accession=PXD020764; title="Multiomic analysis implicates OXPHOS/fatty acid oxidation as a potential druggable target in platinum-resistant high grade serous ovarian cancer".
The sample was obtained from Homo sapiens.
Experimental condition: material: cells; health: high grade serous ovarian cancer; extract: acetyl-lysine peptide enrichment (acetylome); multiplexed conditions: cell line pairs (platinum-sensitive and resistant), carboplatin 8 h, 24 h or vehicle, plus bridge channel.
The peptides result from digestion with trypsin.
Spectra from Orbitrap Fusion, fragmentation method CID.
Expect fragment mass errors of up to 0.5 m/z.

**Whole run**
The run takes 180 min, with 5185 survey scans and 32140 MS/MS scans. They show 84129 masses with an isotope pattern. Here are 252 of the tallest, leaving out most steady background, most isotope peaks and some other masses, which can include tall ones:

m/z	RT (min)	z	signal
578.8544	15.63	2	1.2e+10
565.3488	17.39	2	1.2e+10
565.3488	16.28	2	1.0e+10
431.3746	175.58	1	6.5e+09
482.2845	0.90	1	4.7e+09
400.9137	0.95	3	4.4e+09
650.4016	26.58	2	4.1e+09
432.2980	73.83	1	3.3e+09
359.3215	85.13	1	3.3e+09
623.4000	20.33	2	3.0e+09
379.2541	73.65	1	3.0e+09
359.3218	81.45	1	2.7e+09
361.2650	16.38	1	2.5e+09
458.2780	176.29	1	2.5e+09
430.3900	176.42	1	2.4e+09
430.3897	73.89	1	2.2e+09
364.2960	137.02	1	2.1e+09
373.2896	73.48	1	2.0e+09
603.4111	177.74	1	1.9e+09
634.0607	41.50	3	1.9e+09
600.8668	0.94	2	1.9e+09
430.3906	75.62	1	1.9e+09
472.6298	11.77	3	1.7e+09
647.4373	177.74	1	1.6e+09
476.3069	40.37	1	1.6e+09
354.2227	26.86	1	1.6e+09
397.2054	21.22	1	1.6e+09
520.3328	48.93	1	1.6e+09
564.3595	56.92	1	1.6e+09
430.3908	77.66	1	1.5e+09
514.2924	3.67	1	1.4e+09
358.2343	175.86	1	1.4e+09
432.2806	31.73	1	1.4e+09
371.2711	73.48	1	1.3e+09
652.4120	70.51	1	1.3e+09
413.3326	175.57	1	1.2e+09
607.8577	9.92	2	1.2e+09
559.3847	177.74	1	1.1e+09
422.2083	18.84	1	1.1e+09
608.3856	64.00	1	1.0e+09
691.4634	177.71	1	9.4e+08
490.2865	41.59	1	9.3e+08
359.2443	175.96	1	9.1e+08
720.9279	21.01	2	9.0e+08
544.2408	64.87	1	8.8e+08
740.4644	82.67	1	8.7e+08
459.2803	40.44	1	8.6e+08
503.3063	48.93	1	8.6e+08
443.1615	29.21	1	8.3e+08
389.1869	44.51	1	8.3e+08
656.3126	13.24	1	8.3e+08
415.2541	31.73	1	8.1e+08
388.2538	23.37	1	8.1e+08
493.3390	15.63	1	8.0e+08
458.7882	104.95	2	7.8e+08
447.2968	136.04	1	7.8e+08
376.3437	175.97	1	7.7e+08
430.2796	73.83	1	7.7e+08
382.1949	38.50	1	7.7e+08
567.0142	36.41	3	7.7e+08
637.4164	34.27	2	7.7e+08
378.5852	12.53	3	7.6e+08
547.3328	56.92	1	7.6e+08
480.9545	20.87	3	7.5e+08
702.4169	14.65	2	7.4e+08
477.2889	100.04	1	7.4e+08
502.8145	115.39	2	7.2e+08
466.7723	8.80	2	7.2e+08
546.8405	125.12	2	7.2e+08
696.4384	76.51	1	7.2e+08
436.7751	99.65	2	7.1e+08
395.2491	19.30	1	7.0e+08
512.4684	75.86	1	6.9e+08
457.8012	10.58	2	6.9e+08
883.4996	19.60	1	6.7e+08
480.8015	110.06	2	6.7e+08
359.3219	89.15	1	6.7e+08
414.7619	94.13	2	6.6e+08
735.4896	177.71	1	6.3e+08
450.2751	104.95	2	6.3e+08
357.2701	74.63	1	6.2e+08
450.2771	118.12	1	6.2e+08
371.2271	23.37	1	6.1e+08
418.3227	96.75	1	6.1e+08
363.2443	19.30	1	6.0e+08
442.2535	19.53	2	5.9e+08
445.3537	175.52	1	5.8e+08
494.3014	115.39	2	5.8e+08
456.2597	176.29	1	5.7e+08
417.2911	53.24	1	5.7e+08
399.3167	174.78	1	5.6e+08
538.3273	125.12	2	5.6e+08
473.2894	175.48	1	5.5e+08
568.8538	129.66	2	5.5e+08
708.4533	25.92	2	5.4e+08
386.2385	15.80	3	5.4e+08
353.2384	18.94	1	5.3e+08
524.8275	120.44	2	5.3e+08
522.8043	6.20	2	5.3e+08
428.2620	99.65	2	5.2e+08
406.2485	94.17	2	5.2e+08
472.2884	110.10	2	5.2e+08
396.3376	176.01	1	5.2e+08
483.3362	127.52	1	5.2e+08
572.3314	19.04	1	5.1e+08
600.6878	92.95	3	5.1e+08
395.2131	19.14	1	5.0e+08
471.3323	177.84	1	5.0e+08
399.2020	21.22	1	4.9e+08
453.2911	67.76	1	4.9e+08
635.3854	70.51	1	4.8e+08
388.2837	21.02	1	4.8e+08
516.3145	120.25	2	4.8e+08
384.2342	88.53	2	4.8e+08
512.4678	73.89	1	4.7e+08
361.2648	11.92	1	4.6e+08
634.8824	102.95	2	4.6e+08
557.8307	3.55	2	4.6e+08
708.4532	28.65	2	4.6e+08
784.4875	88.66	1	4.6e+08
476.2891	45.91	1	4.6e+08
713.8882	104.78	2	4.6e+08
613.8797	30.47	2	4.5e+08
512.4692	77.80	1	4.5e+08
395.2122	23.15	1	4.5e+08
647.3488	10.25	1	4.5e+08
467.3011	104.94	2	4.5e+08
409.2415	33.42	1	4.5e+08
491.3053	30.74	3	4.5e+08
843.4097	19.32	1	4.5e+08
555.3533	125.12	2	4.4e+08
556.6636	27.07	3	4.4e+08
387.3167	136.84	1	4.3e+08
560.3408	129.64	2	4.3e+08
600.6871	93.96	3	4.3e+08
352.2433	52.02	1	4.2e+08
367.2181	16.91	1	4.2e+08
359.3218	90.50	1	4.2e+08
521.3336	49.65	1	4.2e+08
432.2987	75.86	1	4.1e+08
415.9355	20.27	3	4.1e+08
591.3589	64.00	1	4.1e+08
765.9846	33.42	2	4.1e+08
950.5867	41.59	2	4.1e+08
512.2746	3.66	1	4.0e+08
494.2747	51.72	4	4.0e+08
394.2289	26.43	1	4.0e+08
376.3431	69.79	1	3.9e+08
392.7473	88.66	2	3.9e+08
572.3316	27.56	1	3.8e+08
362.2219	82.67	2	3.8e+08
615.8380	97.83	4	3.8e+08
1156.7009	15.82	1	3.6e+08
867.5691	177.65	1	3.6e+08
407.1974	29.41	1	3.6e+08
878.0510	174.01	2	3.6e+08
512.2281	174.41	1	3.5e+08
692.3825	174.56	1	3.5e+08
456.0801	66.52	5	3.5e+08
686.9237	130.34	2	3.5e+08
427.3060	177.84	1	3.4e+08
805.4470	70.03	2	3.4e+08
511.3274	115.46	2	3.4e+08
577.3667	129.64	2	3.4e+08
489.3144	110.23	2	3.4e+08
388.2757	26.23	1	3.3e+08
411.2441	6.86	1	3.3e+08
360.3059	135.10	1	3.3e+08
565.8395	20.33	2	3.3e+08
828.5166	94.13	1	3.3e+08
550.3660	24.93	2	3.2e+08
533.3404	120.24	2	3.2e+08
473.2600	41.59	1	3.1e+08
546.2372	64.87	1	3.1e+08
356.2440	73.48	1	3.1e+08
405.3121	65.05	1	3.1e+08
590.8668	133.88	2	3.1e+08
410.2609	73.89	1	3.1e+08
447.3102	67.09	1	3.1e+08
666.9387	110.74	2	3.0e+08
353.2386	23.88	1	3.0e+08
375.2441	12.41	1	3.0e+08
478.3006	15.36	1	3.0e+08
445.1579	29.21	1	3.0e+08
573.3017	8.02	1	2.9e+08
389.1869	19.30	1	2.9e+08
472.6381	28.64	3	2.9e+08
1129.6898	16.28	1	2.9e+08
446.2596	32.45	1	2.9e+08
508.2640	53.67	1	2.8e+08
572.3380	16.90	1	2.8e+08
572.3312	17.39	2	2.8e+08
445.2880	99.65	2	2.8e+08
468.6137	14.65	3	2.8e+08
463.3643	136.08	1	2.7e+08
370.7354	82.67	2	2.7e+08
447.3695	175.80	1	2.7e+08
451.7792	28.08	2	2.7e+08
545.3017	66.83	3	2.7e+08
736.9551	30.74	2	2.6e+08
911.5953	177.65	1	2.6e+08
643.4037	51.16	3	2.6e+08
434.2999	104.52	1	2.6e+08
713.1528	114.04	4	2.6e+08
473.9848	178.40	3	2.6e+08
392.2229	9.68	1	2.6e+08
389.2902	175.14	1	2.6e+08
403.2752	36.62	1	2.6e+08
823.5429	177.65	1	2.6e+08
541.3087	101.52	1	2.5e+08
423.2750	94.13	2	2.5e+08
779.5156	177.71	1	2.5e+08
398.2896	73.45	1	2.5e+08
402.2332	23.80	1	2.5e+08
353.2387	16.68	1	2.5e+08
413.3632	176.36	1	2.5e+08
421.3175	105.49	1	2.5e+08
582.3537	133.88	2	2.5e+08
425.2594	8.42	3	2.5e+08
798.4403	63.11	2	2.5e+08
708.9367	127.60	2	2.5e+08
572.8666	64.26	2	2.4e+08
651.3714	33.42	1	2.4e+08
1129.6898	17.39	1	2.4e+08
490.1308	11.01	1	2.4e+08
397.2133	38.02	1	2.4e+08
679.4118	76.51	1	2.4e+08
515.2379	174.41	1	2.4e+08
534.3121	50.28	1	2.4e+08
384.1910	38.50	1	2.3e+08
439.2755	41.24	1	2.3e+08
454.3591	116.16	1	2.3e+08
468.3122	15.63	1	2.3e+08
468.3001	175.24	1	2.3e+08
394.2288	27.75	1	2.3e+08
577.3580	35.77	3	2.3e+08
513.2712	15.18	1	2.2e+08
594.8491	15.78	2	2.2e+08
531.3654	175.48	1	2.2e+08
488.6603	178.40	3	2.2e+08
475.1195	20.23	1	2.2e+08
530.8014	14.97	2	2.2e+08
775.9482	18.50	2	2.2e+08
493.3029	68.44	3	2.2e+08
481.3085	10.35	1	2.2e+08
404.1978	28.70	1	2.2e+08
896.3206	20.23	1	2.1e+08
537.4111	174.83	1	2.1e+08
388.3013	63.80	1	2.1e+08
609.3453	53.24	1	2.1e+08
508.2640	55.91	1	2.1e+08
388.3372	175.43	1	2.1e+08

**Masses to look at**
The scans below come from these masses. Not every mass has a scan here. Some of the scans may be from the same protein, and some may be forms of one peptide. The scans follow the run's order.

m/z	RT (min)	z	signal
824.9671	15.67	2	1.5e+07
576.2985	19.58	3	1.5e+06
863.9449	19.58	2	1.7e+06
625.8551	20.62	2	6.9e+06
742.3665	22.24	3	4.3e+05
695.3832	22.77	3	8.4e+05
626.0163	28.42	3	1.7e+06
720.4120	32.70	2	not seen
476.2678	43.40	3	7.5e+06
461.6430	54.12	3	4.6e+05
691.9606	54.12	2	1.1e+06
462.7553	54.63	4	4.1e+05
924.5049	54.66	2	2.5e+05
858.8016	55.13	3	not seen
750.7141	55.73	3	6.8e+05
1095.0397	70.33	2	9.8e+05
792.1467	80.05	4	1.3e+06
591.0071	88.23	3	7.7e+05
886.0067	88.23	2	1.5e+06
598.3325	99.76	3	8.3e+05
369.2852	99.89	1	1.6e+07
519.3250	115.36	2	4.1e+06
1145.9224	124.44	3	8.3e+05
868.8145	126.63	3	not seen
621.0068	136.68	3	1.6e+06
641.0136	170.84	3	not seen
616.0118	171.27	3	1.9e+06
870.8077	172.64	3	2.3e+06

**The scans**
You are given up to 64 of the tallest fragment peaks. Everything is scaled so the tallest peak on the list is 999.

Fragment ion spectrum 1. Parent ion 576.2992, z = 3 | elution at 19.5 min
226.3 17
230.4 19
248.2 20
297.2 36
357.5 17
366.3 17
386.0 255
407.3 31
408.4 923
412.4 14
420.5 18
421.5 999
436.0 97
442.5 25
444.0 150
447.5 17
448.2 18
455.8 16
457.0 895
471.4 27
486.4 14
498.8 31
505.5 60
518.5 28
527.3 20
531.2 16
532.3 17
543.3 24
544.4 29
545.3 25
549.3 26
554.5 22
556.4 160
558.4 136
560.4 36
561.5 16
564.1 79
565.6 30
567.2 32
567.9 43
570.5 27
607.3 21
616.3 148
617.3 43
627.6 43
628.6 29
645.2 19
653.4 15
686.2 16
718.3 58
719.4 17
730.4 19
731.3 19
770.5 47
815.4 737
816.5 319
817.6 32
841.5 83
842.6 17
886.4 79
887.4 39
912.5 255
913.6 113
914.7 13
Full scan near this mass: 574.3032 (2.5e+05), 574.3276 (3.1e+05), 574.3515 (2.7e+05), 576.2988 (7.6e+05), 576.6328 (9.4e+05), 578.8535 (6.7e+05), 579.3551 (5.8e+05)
Interpreted peaks: 386.0 b(5)++, 408.4 y(7)++, 421.5 b(6)++, 444.0 y(8)++, 457.0 b(7)++, 505.5 b(8)++, 556.4 y(11)++, 616.3 b(3), 617.3 b(3) iso1, 718.3 y(6), 719.4 y(6) iso1, 770.5 b(5), 815.4 y(7), 816.5 y(7) iso1, 841.5 b(6), 842.6 b(6) iso1, 886.4 y(8), 887.4 y(8) iso1, 912.5 b(7), 913.6 b(7) iso1
First choice: [TMT6plex]-TDK[Acetyl]PGAAPPSTEER [probable]
Protein: Mediator of RNA polymerase II transcription subunit 12 (MED12, Q93074)

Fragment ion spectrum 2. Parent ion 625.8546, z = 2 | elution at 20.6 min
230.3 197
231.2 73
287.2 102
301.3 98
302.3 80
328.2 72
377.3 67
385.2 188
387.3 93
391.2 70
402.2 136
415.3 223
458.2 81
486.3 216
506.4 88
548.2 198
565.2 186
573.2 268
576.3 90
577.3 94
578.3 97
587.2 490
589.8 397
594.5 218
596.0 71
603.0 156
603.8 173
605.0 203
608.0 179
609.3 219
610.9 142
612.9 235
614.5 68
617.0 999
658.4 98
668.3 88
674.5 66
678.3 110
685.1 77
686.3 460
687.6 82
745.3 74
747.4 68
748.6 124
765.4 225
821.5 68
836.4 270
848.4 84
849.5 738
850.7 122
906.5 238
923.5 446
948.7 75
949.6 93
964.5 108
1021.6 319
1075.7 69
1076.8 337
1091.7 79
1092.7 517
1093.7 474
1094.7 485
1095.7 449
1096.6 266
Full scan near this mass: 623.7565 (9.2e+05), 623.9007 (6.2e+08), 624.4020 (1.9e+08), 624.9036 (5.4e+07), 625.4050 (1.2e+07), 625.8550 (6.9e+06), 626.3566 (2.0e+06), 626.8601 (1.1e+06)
Interpreted peaks: 287.2 b(1), 328.2 y(2)-NH3, 385.2 y(3)-NH3, 387.3 a(2), 402.2 y(3), 415.3 b(2), 486.3 b(3), 565.2 y(4), 573.2 b(4), 617.0 precursor-H2O++, 658.4 a(5), 678.3 y(5), 686.3 b(5), 747.4 y(6)-H2O, 765.4 y(6), 821.5 a(6), 836.4 y(7), 849.5 b(6), 850.7 b(6) iso1, 906.5 b(7), 964.5 y(8)
First choice: [TMT6plex]-GQASLYGK[Acetyl]R [secure]
Protein: SWI/SNF complex subunit SMARCC1 (SMARCC1, Q92922)

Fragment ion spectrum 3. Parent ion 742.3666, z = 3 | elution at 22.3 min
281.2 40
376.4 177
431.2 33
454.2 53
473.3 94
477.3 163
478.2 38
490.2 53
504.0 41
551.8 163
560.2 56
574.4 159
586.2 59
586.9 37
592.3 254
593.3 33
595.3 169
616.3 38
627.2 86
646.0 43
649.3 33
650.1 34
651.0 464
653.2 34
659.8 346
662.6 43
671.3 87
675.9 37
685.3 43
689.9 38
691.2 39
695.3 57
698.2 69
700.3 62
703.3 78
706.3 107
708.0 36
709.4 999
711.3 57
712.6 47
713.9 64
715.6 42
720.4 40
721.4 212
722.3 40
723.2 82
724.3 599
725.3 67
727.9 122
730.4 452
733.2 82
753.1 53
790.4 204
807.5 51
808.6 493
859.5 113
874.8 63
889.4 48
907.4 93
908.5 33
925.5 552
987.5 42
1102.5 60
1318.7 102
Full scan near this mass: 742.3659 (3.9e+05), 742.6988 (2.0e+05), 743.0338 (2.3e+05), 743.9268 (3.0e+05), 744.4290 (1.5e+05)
Interpreted peaks: 376.4 y(1), 431.2 b(2), 477.3 y(2), 478.2 y(2) iso1, 551.8 b(7)++, 560.2 b(3), 574.4 y(3)-H2O, 592.3 y(3), 593.3 y(3) iso1, 595.3 b(8)++, 651.0 b(9)-H2O++, 659.8 b(9)++, 709.4 b(10)++, 721.4 y(4), 722.3 y(4) iso1, 730.4 b(4), 753.1 b(11)++, 790.4 y(5)-H2O, 808.6 y(5), 859.5 b(5), 874.8 b(13)++, 907.4 y(6), 908.5 y(6) iso1, 925.5 b(14)++, 987.5 b(6), 1102.5 b(7), 1318.7 b(9)
First choice: [TMT6plex]-NSEK[Acetyl]EQDSEVSEDTK[TMT6plex] [secure]
Protein: SWI/SNF complex subunit SMARCC1 (SMARCC1, Q92922)

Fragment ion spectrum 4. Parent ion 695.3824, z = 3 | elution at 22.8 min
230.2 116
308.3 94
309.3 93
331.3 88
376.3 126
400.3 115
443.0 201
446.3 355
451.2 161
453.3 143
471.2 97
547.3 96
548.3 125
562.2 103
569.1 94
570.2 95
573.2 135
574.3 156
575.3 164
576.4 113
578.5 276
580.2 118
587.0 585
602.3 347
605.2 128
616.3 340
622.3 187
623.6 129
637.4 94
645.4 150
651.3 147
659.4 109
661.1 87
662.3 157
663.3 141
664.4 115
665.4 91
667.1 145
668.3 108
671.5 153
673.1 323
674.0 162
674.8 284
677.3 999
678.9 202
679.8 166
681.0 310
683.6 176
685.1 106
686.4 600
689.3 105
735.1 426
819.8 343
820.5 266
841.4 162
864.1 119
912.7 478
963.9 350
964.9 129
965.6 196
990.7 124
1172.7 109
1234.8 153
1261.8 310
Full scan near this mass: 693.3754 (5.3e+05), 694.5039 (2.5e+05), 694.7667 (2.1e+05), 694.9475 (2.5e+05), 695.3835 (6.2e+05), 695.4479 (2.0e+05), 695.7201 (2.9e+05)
Relative to scan 1, the neutral mass is about 357.25 Da heavier. Shared peaks include that scan's b(3), b(6) and b(7). Shifted by that mass, divided by the ion's charge: scan 1's y(7) to 1172.7 (y(8) here), y(7)++ to 587.0 (y(8)++ here), y(8)++ to 622.3 (y(9)++ here), y(11)++ to 735.1 (y(12)++ here).
Interpreted peaks: 331.3 b(1), 376.3 y(1), 446.3 b(2), 587.0 y(8)++, 616.3 b(3), 622.3 y(9)++, 686.4 y(11)++, 735.1 y(12)++, 819.8 y(13)++, 841.4 b(6), 912.7 b(7), 1172.7 y(8)
First choice: [TMT6plex]-TDK[Acetyl]PGAAPPSTEERK[TMT6plex] [probable]
Protein: Mediator of RNA polymerase II transcription subunit 12 (MED12, Q93074)

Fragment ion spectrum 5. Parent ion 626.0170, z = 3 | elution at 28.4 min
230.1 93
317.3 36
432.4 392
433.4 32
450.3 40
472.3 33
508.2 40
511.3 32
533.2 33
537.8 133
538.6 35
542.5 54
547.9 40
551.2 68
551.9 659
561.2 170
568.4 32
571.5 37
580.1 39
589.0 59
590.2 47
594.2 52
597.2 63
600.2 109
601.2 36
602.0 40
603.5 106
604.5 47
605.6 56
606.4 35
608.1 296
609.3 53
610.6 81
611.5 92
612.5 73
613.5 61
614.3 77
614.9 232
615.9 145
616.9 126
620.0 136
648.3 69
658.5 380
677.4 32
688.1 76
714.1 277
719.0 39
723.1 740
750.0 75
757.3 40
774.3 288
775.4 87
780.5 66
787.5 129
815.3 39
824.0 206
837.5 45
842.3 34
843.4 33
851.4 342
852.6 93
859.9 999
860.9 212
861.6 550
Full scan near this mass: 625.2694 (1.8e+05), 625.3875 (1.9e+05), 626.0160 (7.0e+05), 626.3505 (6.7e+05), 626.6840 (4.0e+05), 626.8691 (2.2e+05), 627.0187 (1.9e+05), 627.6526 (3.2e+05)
Interpreted peaks: 317.3 b(1), 432.4 b(2) or y(3)-H2O, 450.3 y(3), 533.2 a(3), 551.9 b(6)++, 561.2 b(3), 600.2 b(7)++, 614.9 y(8)++, 648.3 b(4), 658.5 y(9)++, 677.4 y(5), 714.1 b(9)++ or y(10)-H2O++, 723.1 y(10)++, 774.3 y(6), 775.4 y(6) iso1, 780.5 y(11)++, 787.5 b(10)++, 851.4 b(11)++
First choice: [TMT6plex]-SDESPK[TMT6plex]PGK[Acetyl]FQR [secure]
Protein: Anillin (ANLN, Q9NQW6)

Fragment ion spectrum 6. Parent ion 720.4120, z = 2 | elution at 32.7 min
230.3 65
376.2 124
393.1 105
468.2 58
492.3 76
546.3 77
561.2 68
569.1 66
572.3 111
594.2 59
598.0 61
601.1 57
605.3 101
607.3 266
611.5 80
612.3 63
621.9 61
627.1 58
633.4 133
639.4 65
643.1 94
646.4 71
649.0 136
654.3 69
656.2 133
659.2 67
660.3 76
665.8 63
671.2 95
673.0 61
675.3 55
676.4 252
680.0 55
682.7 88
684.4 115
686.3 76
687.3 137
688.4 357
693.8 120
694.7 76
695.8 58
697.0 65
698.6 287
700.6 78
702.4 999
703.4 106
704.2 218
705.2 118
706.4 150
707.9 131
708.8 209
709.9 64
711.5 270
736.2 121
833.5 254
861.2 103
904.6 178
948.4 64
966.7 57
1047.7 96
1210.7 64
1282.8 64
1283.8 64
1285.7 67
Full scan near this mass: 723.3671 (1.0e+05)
Interpreted peaks: 376.2 y(1), 393.1 b(1), 492.3 b(2), 546.3 y(2), 607.3 b(3), 633.4 y(3), 686.3 y(4)-H2O, 687.3 y(4)-NH3, 711.5 precursor-H2O++, 736.2 b(4), 833.5 y(5), 948.4 y(6)
First choice: [TMT6plex]-YVDEASK[Acetyl]K[TMT6plex] [secure]
Protein: Small ribosomal subunit protein uS9 (RPS16, P62249)

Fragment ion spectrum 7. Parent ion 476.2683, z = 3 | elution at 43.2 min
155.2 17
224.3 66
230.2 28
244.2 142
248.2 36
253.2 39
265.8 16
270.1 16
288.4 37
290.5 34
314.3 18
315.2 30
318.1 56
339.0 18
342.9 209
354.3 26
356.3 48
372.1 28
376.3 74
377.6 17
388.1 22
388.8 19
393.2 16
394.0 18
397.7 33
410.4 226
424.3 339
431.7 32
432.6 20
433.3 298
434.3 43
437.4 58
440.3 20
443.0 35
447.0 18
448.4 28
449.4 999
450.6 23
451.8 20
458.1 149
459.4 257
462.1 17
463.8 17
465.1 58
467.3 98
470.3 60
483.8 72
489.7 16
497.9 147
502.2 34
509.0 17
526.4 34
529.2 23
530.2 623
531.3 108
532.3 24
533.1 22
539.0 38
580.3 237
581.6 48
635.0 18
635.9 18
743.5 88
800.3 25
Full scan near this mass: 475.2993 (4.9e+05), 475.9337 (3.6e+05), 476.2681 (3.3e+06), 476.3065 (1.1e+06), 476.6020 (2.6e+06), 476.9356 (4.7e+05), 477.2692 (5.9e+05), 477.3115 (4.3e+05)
Interpreted peaks: 342.9 b(4)++, 376.3 y(1), 424.3 b(5)++, 433.3 y(2), 434.3 y(2) iso1, 449.4 y(6)++, 497.9 b(6)++, 526.4 b(7)++, 530.2 b(2), 531.3 b(2) iso1, 580.3 y(3), 743.5 y(4), 800.3 y(5)
First choice: [TMT6plex]-YHPGYFGK[TMT6plex] [secure]
Protein: Large ribosomal subunit protein uL15 (RPL27A, P46776)

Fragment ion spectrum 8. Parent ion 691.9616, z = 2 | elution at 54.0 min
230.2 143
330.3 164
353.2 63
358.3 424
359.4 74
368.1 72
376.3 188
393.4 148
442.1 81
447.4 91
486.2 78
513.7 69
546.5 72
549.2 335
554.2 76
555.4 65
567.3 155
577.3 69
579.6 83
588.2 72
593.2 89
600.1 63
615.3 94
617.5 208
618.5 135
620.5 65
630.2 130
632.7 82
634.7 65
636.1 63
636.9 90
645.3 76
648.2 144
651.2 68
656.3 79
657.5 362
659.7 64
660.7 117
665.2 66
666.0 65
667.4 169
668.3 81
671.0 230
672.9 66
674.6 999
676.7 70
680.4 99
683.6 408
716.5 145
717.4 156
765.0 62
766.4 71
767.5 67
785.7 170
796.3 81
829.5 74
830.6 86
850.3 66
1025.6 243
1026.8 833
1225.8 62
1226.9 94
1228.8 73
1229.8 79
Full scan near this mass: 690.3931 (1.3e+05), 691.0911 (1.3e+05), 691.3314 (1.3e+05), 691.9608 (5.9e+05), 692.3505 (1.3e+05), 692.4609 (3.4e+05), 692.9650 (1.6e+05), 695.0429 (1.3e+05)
Interpreted peaks: 330.3 a(1), 358.3 b(1), 376.3 y(1), 447.4 y(2), 617.5 y(3), 667.4 b(4), 668.3 b(4) iso1, 716.5 y(4), 766.4 b(5), 829.5 y(5), 1025.6 y(7)
First choice: [TMT6plex]-QPVIVK[Acetyl]AK[TMT6plex] [secure]
Protein: Large ribosomal subunit protein uL15 (RPL27A, P46776)

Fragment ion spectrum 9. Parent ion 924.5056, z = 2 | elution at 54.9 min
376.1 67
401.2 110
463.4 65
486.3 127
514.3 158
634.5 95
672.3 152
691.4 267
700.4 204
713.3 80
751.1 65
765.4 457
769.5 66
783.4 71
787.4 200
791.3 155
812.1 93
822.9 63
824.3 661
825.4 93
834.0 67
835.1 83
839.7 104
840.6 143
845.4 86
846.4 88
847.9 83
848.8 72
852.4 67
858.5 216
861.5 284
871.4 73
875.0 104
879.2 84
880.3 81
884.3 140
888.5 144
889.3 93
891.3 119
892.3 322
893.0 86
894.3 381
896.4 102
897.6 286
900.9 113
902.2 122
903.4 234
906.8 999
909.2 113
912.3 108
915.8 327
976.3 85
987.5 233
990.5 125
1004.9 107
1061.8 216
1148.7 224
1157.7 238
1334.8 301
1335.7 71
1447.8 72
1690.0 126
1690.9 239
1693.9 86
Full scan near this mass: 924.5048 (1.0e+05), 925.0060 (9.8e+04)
Interpreted peaks: 376.1 y(1), 401.2 b(2), 463.4 y(2), 486.3 a(3), 514.3 b(3), 634.5 y(4), 672.3 a(4), 691.4 y(5), 700.4 b(4), 769.5 b(5)-H2O, 787.4 b(5), 840.6 b(6)-H2O, 858.5 b(6), 861.5 y(6), 915.8 precursor-H2O++, 987.5 b(7), 990.5 y(7), 1061.8 y(8), 1148.7 y(9), 1157.7 b(8), 1334.8 y(10), 1335.7 y(10) iso1, 1447.8 y(11)
First choice: [TMT6plex]-GNIWSAEK[Acetyl]GGNSK[TMT6plex] [secure]
Protein: Anillin (ANLN, Q9NQW6)

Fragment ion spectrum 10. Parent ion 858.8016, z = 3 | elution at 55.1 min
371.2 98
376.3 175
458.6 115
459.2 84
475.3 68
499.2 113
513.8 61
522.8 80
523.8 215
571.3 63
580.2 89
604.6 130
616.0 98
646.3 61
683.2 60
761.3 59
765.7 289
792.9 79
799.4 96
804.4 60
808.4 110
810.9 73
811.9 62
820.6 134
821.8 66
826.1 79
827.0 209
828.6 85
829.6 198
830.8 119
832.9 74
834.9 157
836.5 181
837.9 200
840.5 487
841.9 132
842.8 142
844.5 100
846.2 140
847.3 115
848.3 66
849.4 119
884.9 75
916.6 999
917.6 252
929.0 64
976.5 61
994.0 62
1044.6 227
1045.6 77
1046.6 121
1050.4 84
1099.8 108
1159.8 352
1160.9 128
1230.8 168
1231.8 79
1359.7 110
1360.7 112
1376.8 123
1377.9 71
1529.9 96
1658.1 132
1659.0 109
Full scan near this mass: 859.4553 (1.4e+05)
Interpreted peaks: -
First choice: unknown

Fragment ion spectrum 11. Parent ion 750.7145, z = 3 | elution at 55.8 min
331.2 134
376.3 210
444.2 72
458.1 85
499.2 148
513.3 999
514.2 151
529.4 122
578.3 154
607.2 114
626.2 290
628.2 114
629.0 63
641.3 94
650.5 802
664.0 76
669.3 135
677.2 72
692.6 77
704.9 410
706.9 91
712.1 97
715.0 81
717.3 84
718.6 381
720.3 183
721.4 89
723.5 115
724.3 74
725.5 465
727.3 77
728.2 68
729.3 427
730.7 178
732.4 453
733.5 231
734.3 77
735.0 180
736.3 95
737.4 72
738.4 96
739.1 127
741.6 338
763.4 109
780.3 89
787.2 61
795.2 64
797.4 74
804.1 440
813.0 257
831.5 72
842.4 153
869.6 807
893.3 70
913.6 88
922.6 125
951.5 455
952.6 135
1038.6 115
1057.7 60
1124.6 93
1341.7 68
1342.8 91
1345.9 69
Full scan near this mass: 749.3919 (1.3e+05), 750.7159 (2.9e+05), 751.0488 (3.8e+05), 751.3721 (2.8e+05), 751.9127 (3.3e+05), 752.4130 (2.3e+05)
Interpreted peaks: 331.2 b(1), 499.2 b(3), 513.3 y(4), 514.2 y(4) iso1, 578.3 b(4)-H2O, 650.5 y(11)++, 669.3 b(10)++, 704.9 b(11)++, 715.0 y(12)++, 725.5 b(5), 738.4 y(6)-NH3, 763.4 y(13)++, 804.1 b(13)-H2O++, 813.0 b(13)++, 842.4 y(7), 869.6 b(14)++, 951.5 b(7), 952.6 b(7) iso1, 1038.6 b(17)++
First choice: [TMT6plex]-TPAPEPEPC[Carbamidomethyl]EASELPAK[Acetyl]R [secure]
Protein: Cip1-interacting zinc finger protein (CIZ1, Q9ULV3)

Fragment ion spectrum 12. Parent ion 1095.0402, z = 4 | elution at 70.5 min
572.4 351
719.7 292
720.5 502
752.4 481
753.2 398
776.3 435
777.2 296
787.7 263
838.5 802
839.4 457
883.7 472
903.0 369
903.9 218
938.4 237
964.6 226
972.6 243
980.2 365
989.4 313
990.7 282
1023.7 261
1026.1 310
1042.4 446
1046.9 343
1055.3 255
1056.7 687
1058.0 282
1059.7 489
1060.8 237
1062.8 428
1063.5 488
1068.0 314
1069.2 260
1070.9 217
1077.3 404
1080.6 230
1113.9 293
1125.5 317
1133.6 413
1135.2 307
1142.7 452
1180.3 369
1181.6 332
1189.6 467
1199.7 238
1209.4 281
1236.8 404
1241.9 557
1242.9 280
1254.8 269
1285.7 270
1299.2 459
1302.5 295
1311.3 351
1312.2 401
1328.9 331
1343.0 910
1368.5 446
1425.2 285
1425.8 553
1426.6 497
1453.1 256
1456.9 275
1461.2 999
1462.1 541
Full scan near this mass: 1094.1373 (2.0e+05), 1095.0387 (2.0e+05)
Interpreted peaks: 776.3 b(5), 938.4 y(14)++, 972.6 b(7), 1125.5 y(17)++ or b(8)-NH3, 1142.7 b(8), 1199.7 b(9), 1311.3 y(20)++, 1425.2 y(22)++, 1456.9 b(12) or b(26)-H2O++, 1461.2 y(23)++
First choice: [TMT6plex]-DSENTPVK[Acetyl]GGTVADLDEQDEETVTAGGK[TMT6plex]EDEDPAK[TMT6plex] with an M+1 precursor [probable]
Protein: SWI/SNF complex subunit SMARCC1 (SMARCC1, Q92922)

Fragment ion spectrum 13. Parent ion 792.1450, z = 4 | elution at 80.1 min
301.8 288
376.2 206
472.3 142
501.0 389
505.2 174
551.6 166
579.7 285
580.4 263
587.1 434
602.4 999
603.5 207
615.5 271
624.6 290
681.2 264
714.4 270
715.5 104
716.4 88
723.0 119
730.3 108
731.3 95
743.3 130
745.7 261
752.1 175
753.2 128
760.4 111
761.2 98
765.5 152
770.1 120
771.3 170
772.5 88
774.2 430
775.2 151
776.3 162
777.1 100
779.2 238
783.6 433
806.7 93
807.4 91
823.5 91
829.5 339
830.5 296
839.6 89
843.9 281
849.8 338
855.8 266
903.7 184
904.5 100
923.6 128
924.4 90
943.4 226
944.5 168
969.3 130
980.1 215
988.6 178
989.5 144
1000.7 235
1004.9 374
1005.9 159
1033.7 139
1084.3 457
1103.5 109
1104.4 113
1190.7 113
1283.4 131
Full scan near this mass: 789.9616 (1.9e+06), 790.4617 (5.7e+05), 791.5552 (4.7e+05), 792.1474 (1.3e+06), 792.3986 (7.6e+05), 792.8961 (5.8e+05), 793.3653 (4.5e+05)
Interpreted peaks: 301.8 y(3)++, 376.2 y(1), 472.3 y(6)++, 501.0 y(7)++, 505.2 y(2), 551.6 y(8)++, 602.4 y(3), 603.5 y(3) iso1, 615.5 b(4), 624.6 b(10)++, 681.2 b(11)++, 714.4 b(5) or y(4)-NH3, 745.7 b(12)++, 752.1 y(12)++, 829.5 b(6), 903.7 y(15)++ or b(15)-H2O++, 943.4 y(6), 944.5 y(6) iso1, 969.3 b(16)++, 988.6 y(17)++, 1000.7 y(7), 1004.9 b(17)++, 1190.7 b(9)
First choice: [TMT6plex]-ASGK[Acetyl]VDPTYGLESSC[Carbamidomethyl]IAGTGPDEPEK[TMT6plex] [secure]
Protein: SWI/SNF complex subunit SMARCC1 (SMARCC1, Q92922)

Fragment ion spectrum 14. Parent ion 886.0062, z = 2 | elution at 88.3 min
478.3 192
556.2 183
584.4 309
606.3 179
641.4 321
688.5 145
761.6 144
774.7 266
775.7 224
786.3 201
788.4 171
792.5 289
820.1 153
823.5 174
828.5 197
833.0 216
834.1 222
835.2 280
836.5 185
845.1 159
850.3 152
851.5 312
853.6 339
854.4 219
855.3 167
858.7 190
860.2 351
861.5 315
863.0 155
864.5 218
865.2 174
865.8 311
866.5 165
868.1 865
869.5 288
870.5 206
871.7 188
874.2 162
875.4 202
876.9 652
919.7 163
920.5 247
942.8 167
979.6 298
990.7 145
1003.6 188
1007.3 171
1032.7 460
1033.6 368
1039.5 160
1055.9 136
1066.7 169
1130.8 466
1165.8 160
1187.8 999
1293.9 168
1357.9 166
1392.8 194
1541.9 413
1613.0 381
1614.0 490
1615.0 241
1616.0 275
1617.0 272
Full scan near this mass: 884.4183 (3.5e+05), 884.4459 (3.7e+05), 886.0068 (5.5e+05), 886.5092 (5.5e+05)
Interpreted peaks: 478.3 y(4), 584.4 b(3), 606.3 y(5), 641.4 b(4), 792.5 y(7), 823.5 a(6), 851.5 b(6), 876.9 precursor-H2O++, 920.5 y(8), 979.6 b(7), 1033.6 y(9), 1066.7 b(8), 1130.8 y(10), 1165.8 b(9), 1187.8 y(11), 1293.9 b(10), 1357.9 y(12), 1392.8 b(11)
First choice: [TMT6plex]-PSK[Acetyl]GPLQSVQVFGR [secure]
Protein: Small ribosomal subunit protein uS9 (RPS16, P62249)

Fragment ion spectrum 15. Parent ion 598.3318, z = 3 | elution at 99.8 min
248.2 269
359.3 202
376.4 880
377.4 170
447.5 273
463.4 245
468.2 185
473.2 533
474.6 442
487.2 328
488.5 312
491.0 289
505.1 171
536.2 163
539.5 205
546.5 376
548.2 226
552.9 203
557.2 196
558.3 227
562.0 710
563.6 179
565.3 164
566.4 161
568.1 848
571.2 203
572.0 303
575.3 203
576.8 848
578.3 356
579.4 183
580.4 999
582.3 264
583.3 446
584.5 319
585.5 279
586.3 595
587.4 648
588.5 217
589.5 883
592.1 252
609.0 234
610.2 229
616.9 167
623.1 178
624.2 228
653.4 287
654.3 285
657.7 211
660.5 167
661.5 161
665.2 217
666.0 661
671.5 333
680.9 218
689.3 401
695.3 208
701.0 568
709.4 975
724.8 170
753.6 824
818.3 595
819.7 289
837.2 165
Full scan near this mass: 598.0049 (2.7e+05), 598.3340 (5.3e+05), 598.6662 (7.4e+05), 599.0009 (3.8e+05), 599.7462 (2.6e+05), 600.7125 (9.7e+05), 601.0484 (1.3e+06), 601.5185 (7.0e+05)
Interpreted peaks: -
First choice: not identified

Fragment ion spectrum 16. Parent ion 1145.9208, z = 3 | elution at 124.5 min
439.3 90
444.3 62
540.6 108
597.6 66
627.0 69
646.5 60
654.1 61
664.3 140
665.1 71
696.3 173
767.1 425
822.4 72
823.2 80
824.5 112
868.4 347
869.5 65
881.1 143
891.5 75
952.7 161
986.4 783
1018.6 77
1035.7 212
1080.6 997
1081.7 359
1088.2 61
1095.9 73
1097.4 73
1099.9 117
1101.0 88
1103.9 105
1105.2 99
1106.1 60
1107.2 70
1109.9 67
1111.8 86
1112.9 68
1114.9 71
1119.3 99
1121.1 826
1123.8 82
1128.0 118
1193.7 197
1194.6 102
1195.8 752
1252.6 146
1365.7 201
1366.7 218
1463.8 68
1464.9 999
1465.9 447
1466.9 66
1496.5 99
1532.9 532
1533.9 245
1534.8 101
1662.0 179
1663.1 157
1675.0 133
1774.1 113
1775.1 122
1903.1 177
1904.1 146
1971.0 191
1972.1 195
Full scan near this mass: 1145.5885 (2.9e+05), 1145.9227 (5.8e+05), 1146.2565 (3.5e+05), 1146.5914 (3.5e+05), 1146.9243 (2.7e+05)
Interpreted peaks: 1121.1 b(18)++ or y(19)++, 1193.7 y(9) or b(8), 1464.9 y(11) or y(25)++
First choice: [TMT6plex]-M[Oxidation]EEIVEGC[Carbamidomethyl]TGALHILARDPMNRMEIFR with an M+2 precursor [outside chance]; or [TMT6plex]-M[Oxidation]EEIVEGC[Carbamidomethyl]TGALHILARDPMN[Deamidated]RMEIFR with an M+1 precursor [outside chance]
Protein: Junction plakoglobin (JUP, P14923), if the peptide is right

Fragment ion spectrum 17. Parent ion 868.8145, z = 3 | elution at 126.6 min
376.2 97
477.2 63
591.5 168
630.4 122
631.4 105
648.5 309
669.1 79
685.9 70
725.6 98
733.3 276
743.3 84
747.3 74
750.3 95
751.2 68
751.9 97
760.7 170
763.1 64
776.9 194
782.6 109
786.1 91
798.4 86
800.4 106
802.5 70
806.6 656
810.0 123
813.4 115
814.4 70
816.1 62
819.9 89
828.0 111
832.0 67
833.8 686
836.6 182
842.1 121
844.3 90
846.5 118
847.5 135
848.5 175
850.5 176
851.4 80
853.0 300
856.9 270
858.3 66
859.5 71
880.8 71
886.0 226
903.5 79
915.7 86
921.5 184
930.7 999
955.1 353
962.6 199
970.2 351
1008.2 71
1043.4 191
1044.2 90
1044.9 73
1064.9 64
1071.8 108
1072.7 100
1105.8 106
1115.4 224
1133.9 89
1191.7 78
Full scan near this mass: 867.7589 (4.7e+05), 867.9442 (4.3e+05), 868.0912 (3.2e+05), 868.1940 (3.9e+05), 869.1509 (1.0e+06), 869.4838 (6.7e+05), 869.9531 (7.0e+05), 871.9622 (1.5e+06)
Interpreted peaks: 376.2 y(1), 477.2 y(2), 591.5 y(3), 630.4 y(4)-H2O, 648.5 y(4), 685.9 b(11)++, 747.3 y(5), 750.3 y(12)++ or b(5), 786.1 b(13)++, 833.8 b(14)-H2O++, 846.5 b(6)-NH3, 886.0 b(15)++, 903.5 y(7)-H2O, 921.5 y(7), 962.6 b(7), 970.2 b(17)-H2O++, 1064.9 b(19)++, 1115.4 b(20)++
First choice: [TMT6plex]-TSNFALVGSYTLSLSSVGNTK[TMT6plex] [probable]
Protein: Anillin (ANLN, Q9NQW6)

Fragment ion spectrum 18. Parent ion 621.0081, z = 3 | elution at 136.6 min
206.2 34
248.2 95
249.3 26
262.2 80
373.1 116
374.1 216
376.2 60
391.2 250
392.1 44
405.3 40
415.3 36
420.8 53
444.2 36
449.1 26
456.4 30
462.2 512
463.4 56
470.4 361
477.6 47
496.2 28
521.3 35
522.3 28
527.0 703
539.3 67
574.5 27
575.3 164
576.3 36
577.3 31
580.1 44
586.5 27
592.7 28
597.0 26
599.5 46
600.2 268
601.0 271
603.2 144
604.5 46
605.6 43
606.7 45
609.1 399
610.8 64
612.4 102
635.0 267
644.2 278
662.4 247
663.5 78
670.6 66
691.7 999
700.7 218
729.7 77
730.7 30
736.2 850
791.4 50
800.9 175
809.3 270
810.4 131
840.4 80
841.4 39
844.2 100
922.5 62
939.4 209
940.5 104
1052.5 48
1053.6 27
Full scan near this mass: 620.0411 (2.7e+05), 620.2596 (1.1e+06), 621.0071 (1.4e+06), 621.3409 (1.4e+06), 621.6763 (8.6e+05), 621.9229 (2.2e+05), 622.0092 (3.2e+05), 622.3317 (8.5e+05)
Interpreted peaks: 262.2 y(2), 373.1 y(3)-H2O, 374.1 y(3)-NH3, 391.2 y(3), 392.1 y(3) iso1, 405.3 y(7)++, 444.2 y(4)-H2O, 462.2 y(4), 463.4 y(4) iso1, 470.4 b(6)++, 521.3 b(2), 527.0 b(7)++, 575.3 y(5), 576.3 y(5) iso1, 600.2 b(8)++, 603.2 b(3)-NH3, 612.4 y(11)-H2O++, 635.0 b(9)-H2O++, 644.2 b(9)++, 662.4 y(6), 663.5 y(6) iso1, 691.7 b(10)-H2O++, 700.7 b(10)++, 736.2 b(11)++, 800.9 b(12)++, 809.3 y(7), 810.4 y(7) iso1, 840.4 b(5), 841.4 b(5) iso1, 844.2 b(13)++, 939.4 b(6), 940.5 b(6) iso1, 1052.5 b(7), 1053.6 b(7) iso1
First choice: [TMT6plex]-QYVYGVLFSLAESR [secure]
Protein: Constitutive coactivator of PPAR-gamma-like protein 1 (FAM120A, Q9NZB2)

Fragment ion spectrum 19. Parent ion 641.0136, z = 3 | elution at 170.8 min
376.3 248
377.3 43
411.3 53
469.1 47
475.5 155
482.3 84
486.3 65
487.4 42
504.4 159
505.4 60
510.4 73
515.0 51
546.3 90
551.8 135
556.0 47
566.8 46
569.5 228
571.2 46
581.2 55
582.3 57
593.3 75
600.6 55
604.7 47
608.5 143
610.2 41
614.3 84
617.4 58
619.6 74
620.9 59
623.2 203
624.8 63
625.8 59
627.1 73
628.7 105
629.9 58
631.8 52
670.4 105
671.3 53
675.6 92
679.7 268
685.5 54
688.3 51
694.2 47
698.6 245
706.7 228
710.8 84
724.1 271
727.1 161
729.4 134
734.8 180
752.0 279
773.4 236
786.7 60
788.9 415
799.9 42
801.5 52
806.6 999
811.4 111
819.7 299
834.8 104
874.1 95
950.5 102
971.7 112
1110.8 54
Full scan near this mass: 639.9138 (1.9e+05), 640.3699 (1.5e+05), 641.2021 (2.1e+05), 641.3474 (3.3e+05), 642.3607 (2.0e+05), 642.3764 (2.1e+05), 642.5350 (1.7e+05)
Interpreted peaks: 482.3 y(4), 551.8 y(9)++, 556.0 b(7)++, 569.5 y(5), 608.5 y(10)++, 698.6 y(6), 706.7 b(4), 811.4 y(7), 819.7 b(5), 874.1 b(13)++, 950.5 b(6), 971.7 y(8), 1110.8 b(7)
First choice: [TMT6plex]-LSYLLMC[Carbamidomethyl]LESAVHR [secure]
Protein: Golgi apparatus protein 1 (GLG1, Q92896)

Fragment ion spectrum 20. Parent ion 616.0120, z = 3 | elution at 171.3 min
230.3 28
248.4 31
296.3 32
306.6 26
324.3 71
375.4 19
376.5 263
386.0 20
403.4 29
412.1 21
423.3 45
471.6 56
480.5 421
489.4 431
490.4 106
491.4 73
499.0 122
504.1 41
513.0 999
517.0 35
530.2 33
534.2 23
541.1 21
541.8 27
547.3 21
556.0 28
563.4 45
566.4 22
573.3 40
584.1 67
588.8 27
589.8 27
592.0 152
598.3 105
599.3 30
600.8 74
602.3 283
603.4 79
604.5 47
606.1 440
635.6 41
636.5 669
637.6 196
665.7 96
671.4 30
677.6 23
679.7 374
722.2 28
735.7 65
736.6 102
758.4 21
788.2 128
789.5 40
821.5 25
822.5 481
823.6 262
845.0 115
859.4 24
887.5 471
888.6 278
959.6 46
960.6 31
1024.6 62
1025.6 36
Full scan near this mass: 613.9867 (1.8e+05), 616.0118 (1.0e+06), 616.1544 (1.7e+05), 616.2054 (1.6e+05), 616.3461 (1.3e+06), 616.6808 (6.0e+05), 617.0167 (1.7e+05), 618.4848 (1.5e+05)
Interpreted peaks: 480.5 y(5)++, 489.4 y(2), 490.4 y(2) iso1, 513.0 b(6)++, 602.3 b(3), 603.4 b(3) iso1, 606.1 b(7)++, 636.5 y(3), 637.6 y(3) iso1, 679.7 b(8)++, 822.5 y(4), 823.6 y(4) iso1, 887.5 b(5), 888.6 b(5) iso1, 959.6 y(5), 960.6 y(5) iso1, 1024.6 b(6), 1025.6 b(6) iso1
First choice: [TMT6plex]-AWDWVHWFLK[TMT6plex] [secure]
Protein: Membrane-bound acylglycerophosphatidylinositol O-acyltransferase MBOAT7 (MBOAT7, Q96N66)

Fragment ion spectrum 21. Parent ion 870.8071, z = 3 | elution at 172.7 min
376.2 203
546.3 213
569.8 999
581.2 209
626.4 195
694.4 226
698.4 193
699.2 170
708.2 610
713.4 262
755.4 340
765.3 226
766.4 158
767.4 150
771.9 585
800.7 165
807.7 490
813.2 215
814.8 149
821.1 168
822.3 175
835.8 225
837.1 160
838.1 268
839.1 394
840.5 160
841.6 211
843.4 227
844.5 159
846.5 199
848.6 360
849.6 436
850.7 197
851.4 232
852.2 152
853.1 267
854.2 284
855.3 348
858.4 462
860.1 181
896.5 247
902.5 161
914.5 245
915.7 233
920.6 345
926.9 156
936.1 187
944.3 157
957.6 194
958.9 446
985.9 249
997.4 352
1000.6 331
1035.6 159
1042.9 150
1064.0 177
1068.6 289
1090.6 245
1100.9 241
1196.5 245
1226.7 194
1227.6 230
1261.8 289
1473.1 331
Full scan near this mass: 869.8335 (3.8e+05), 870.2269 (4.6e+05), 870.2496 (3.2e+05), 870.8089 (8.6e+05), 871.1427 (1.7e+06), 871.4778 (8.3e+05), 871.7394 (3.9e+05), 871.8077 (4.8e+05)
Interpreted peaks: 569.8 b(9)++, 581.2 y(4), 626.4 b(10)++, 694.4 y(5), 708.2 b(11)++, 771.9 b(12)++, 807.7 b(13)++, 858.4 b(14)++, 896.5 y(7), 958.9 b(16)++, 997.4 y(8), 1068.6 y(9), 1196.5 y(10)
First choice: [TMT6plex]-AAARPLLTDLYQATMALGYWR [secure]
Protein: Nicotinate phosphoribosyltransferase (NAPRT, Q6XQN6)

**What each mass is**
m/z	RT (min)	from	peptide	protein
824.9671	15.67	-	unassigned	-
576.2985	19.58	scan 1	[TMT6plex]-TDK[Acetyl]PGAAPPSTEER	MED12
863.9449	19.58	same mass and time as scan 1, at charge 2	[TMT6plex]-TDK[Acetyl]PGAAPPSTEER	MED12
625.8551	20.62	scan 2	[TMT6plex]-GQASLYGK[Acetyl]R	SMARCC1
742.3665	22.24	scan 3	[TMT6plex]-NSEK[Acetyl]EQDSEVSEDTK[TMT6plex]	SMARCC1
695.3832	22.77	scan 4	[TMT6plex]-TDK[Acetyl]PGAAPPSTEERK[TMT6plex]	MED12
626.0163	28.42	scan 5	[TMT6plex]-SDESPK[TMT6plex]PGK[Acetyl]FQR	ANLN
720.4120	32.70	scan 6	[TMT6plex]-YVDEASK[Acetyl]K[TMT6plex]	RPS16
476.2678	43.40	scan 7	[TMT6plex]-YHPGYFGK[TMT6plex]	RPL27A
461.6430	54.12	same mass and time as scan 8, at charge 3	[TMT6plex]-QPVIVK[Acetyl]AK[TMT6plex]	RPL27A
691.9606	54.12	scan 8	[TMT6plex]-QPVIVK[Acetyl]AK[TMT6plex]	RPL27A
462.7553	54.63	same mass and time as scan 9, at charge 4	[TMT6plex]-GNIWSAEK[Acetyl]GGNSK[TMT6plex]	ANLN
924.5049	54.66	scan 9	[TMT6plex]-GNIWSAEK[Acetyl]GGNSK[TMT6plex]	ANLN
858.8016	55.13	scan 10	unassigned	-
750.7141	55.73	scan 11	[TMT6plex]-TPAPEPEPC[Carbamidomethyl]EASELPAK[Acetyl]R	CIZ1
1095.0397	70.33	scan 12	[TMT6plex]-DSENTPVK[Acetyl]GGTVADLDEQDEETVTAGGK[TMT6plex]EDEDPAK[TMT6plex] with an M+1 precursor	SMARCC1
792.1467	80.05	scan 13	[TMT6plex]-ASGK[Acetyl]VDPTYGLESSC[Carbamidomethyl]IAGTGPDEPEK[TMT6plex]	SMARCC1
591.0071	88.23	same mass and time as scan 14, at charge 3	[TMT6plex]-PSK[Acetyl]GPLQSVQVFGR	RPS16
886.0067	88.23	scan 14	[TMT6plex]-PSK[Acetyl]GPLQSVQVFGR	RPS16
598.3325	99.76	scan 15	unassigned	-
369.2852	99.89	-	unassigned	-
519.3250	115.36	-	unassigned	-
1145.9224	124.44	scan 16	[TMT6plex]-M[Oxidation]EEIVEGC[Carbamidomethyl]TGALHILARDPMNRMEIFR with an M+2 precursor (only a guess)	JUP, if the peptide is right
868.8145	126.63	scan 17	[TMT6plex]-TSNFALVGSYTLSLSSVGNTK[TMT6plex]	ANLN
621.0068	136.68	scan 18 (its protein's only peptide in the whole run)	[TMT6plex]-QYVYGVLFSLAESR	FAM120A (rests on one peptide)
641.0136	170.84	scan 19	[TMT6plex]-LSYLLMC[Carbamidomethyl]LESAVHR	GLG1
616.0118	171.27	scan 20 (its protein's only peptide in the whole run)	[TMT6plex]-AWDWVHWFLK[TMT6plex]	MBOAT7 (rests on one peptide)
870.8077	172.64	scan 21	[TMT6plex]-AAARPLLTDLYQATMALGYWR	NAPRT

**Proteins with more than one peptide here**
- Scans 1 and 4: 2 peptides of Mediator of RNA polymerase II transcription subunit 12 (MED12, Q93074). These scans cover residues 1769-1783 of its 2177 residues.
- Scans 2, 3, 12 and 13: 4 peptides of SWI/SNF complex subunit SMARCC1 (SMARCC1, Q92922). These scans cover residues 347-355, 394-428, 747-772 and 815-829 of its 1105 residues.
- Scans 5, 9 and 17: 3 peptides of Anillin (ANLN, Q9NQW6). These scans cover residues 445-457, 639-650 and 936-956 of its 1124 residues.
- Scans 6 and 14: 2 peptides of Small ribosomal subunit protein uS9 (RPS16, P62249). These scans cover residues 2-15 and 99-106 of its 146 residues.
- Scans 7 and 8: 2 peptides of Large ribosomal subunit protein uL15 (RPL27A, P46776). These scans cover residues 48-55 and 120-127 of its 148 residues.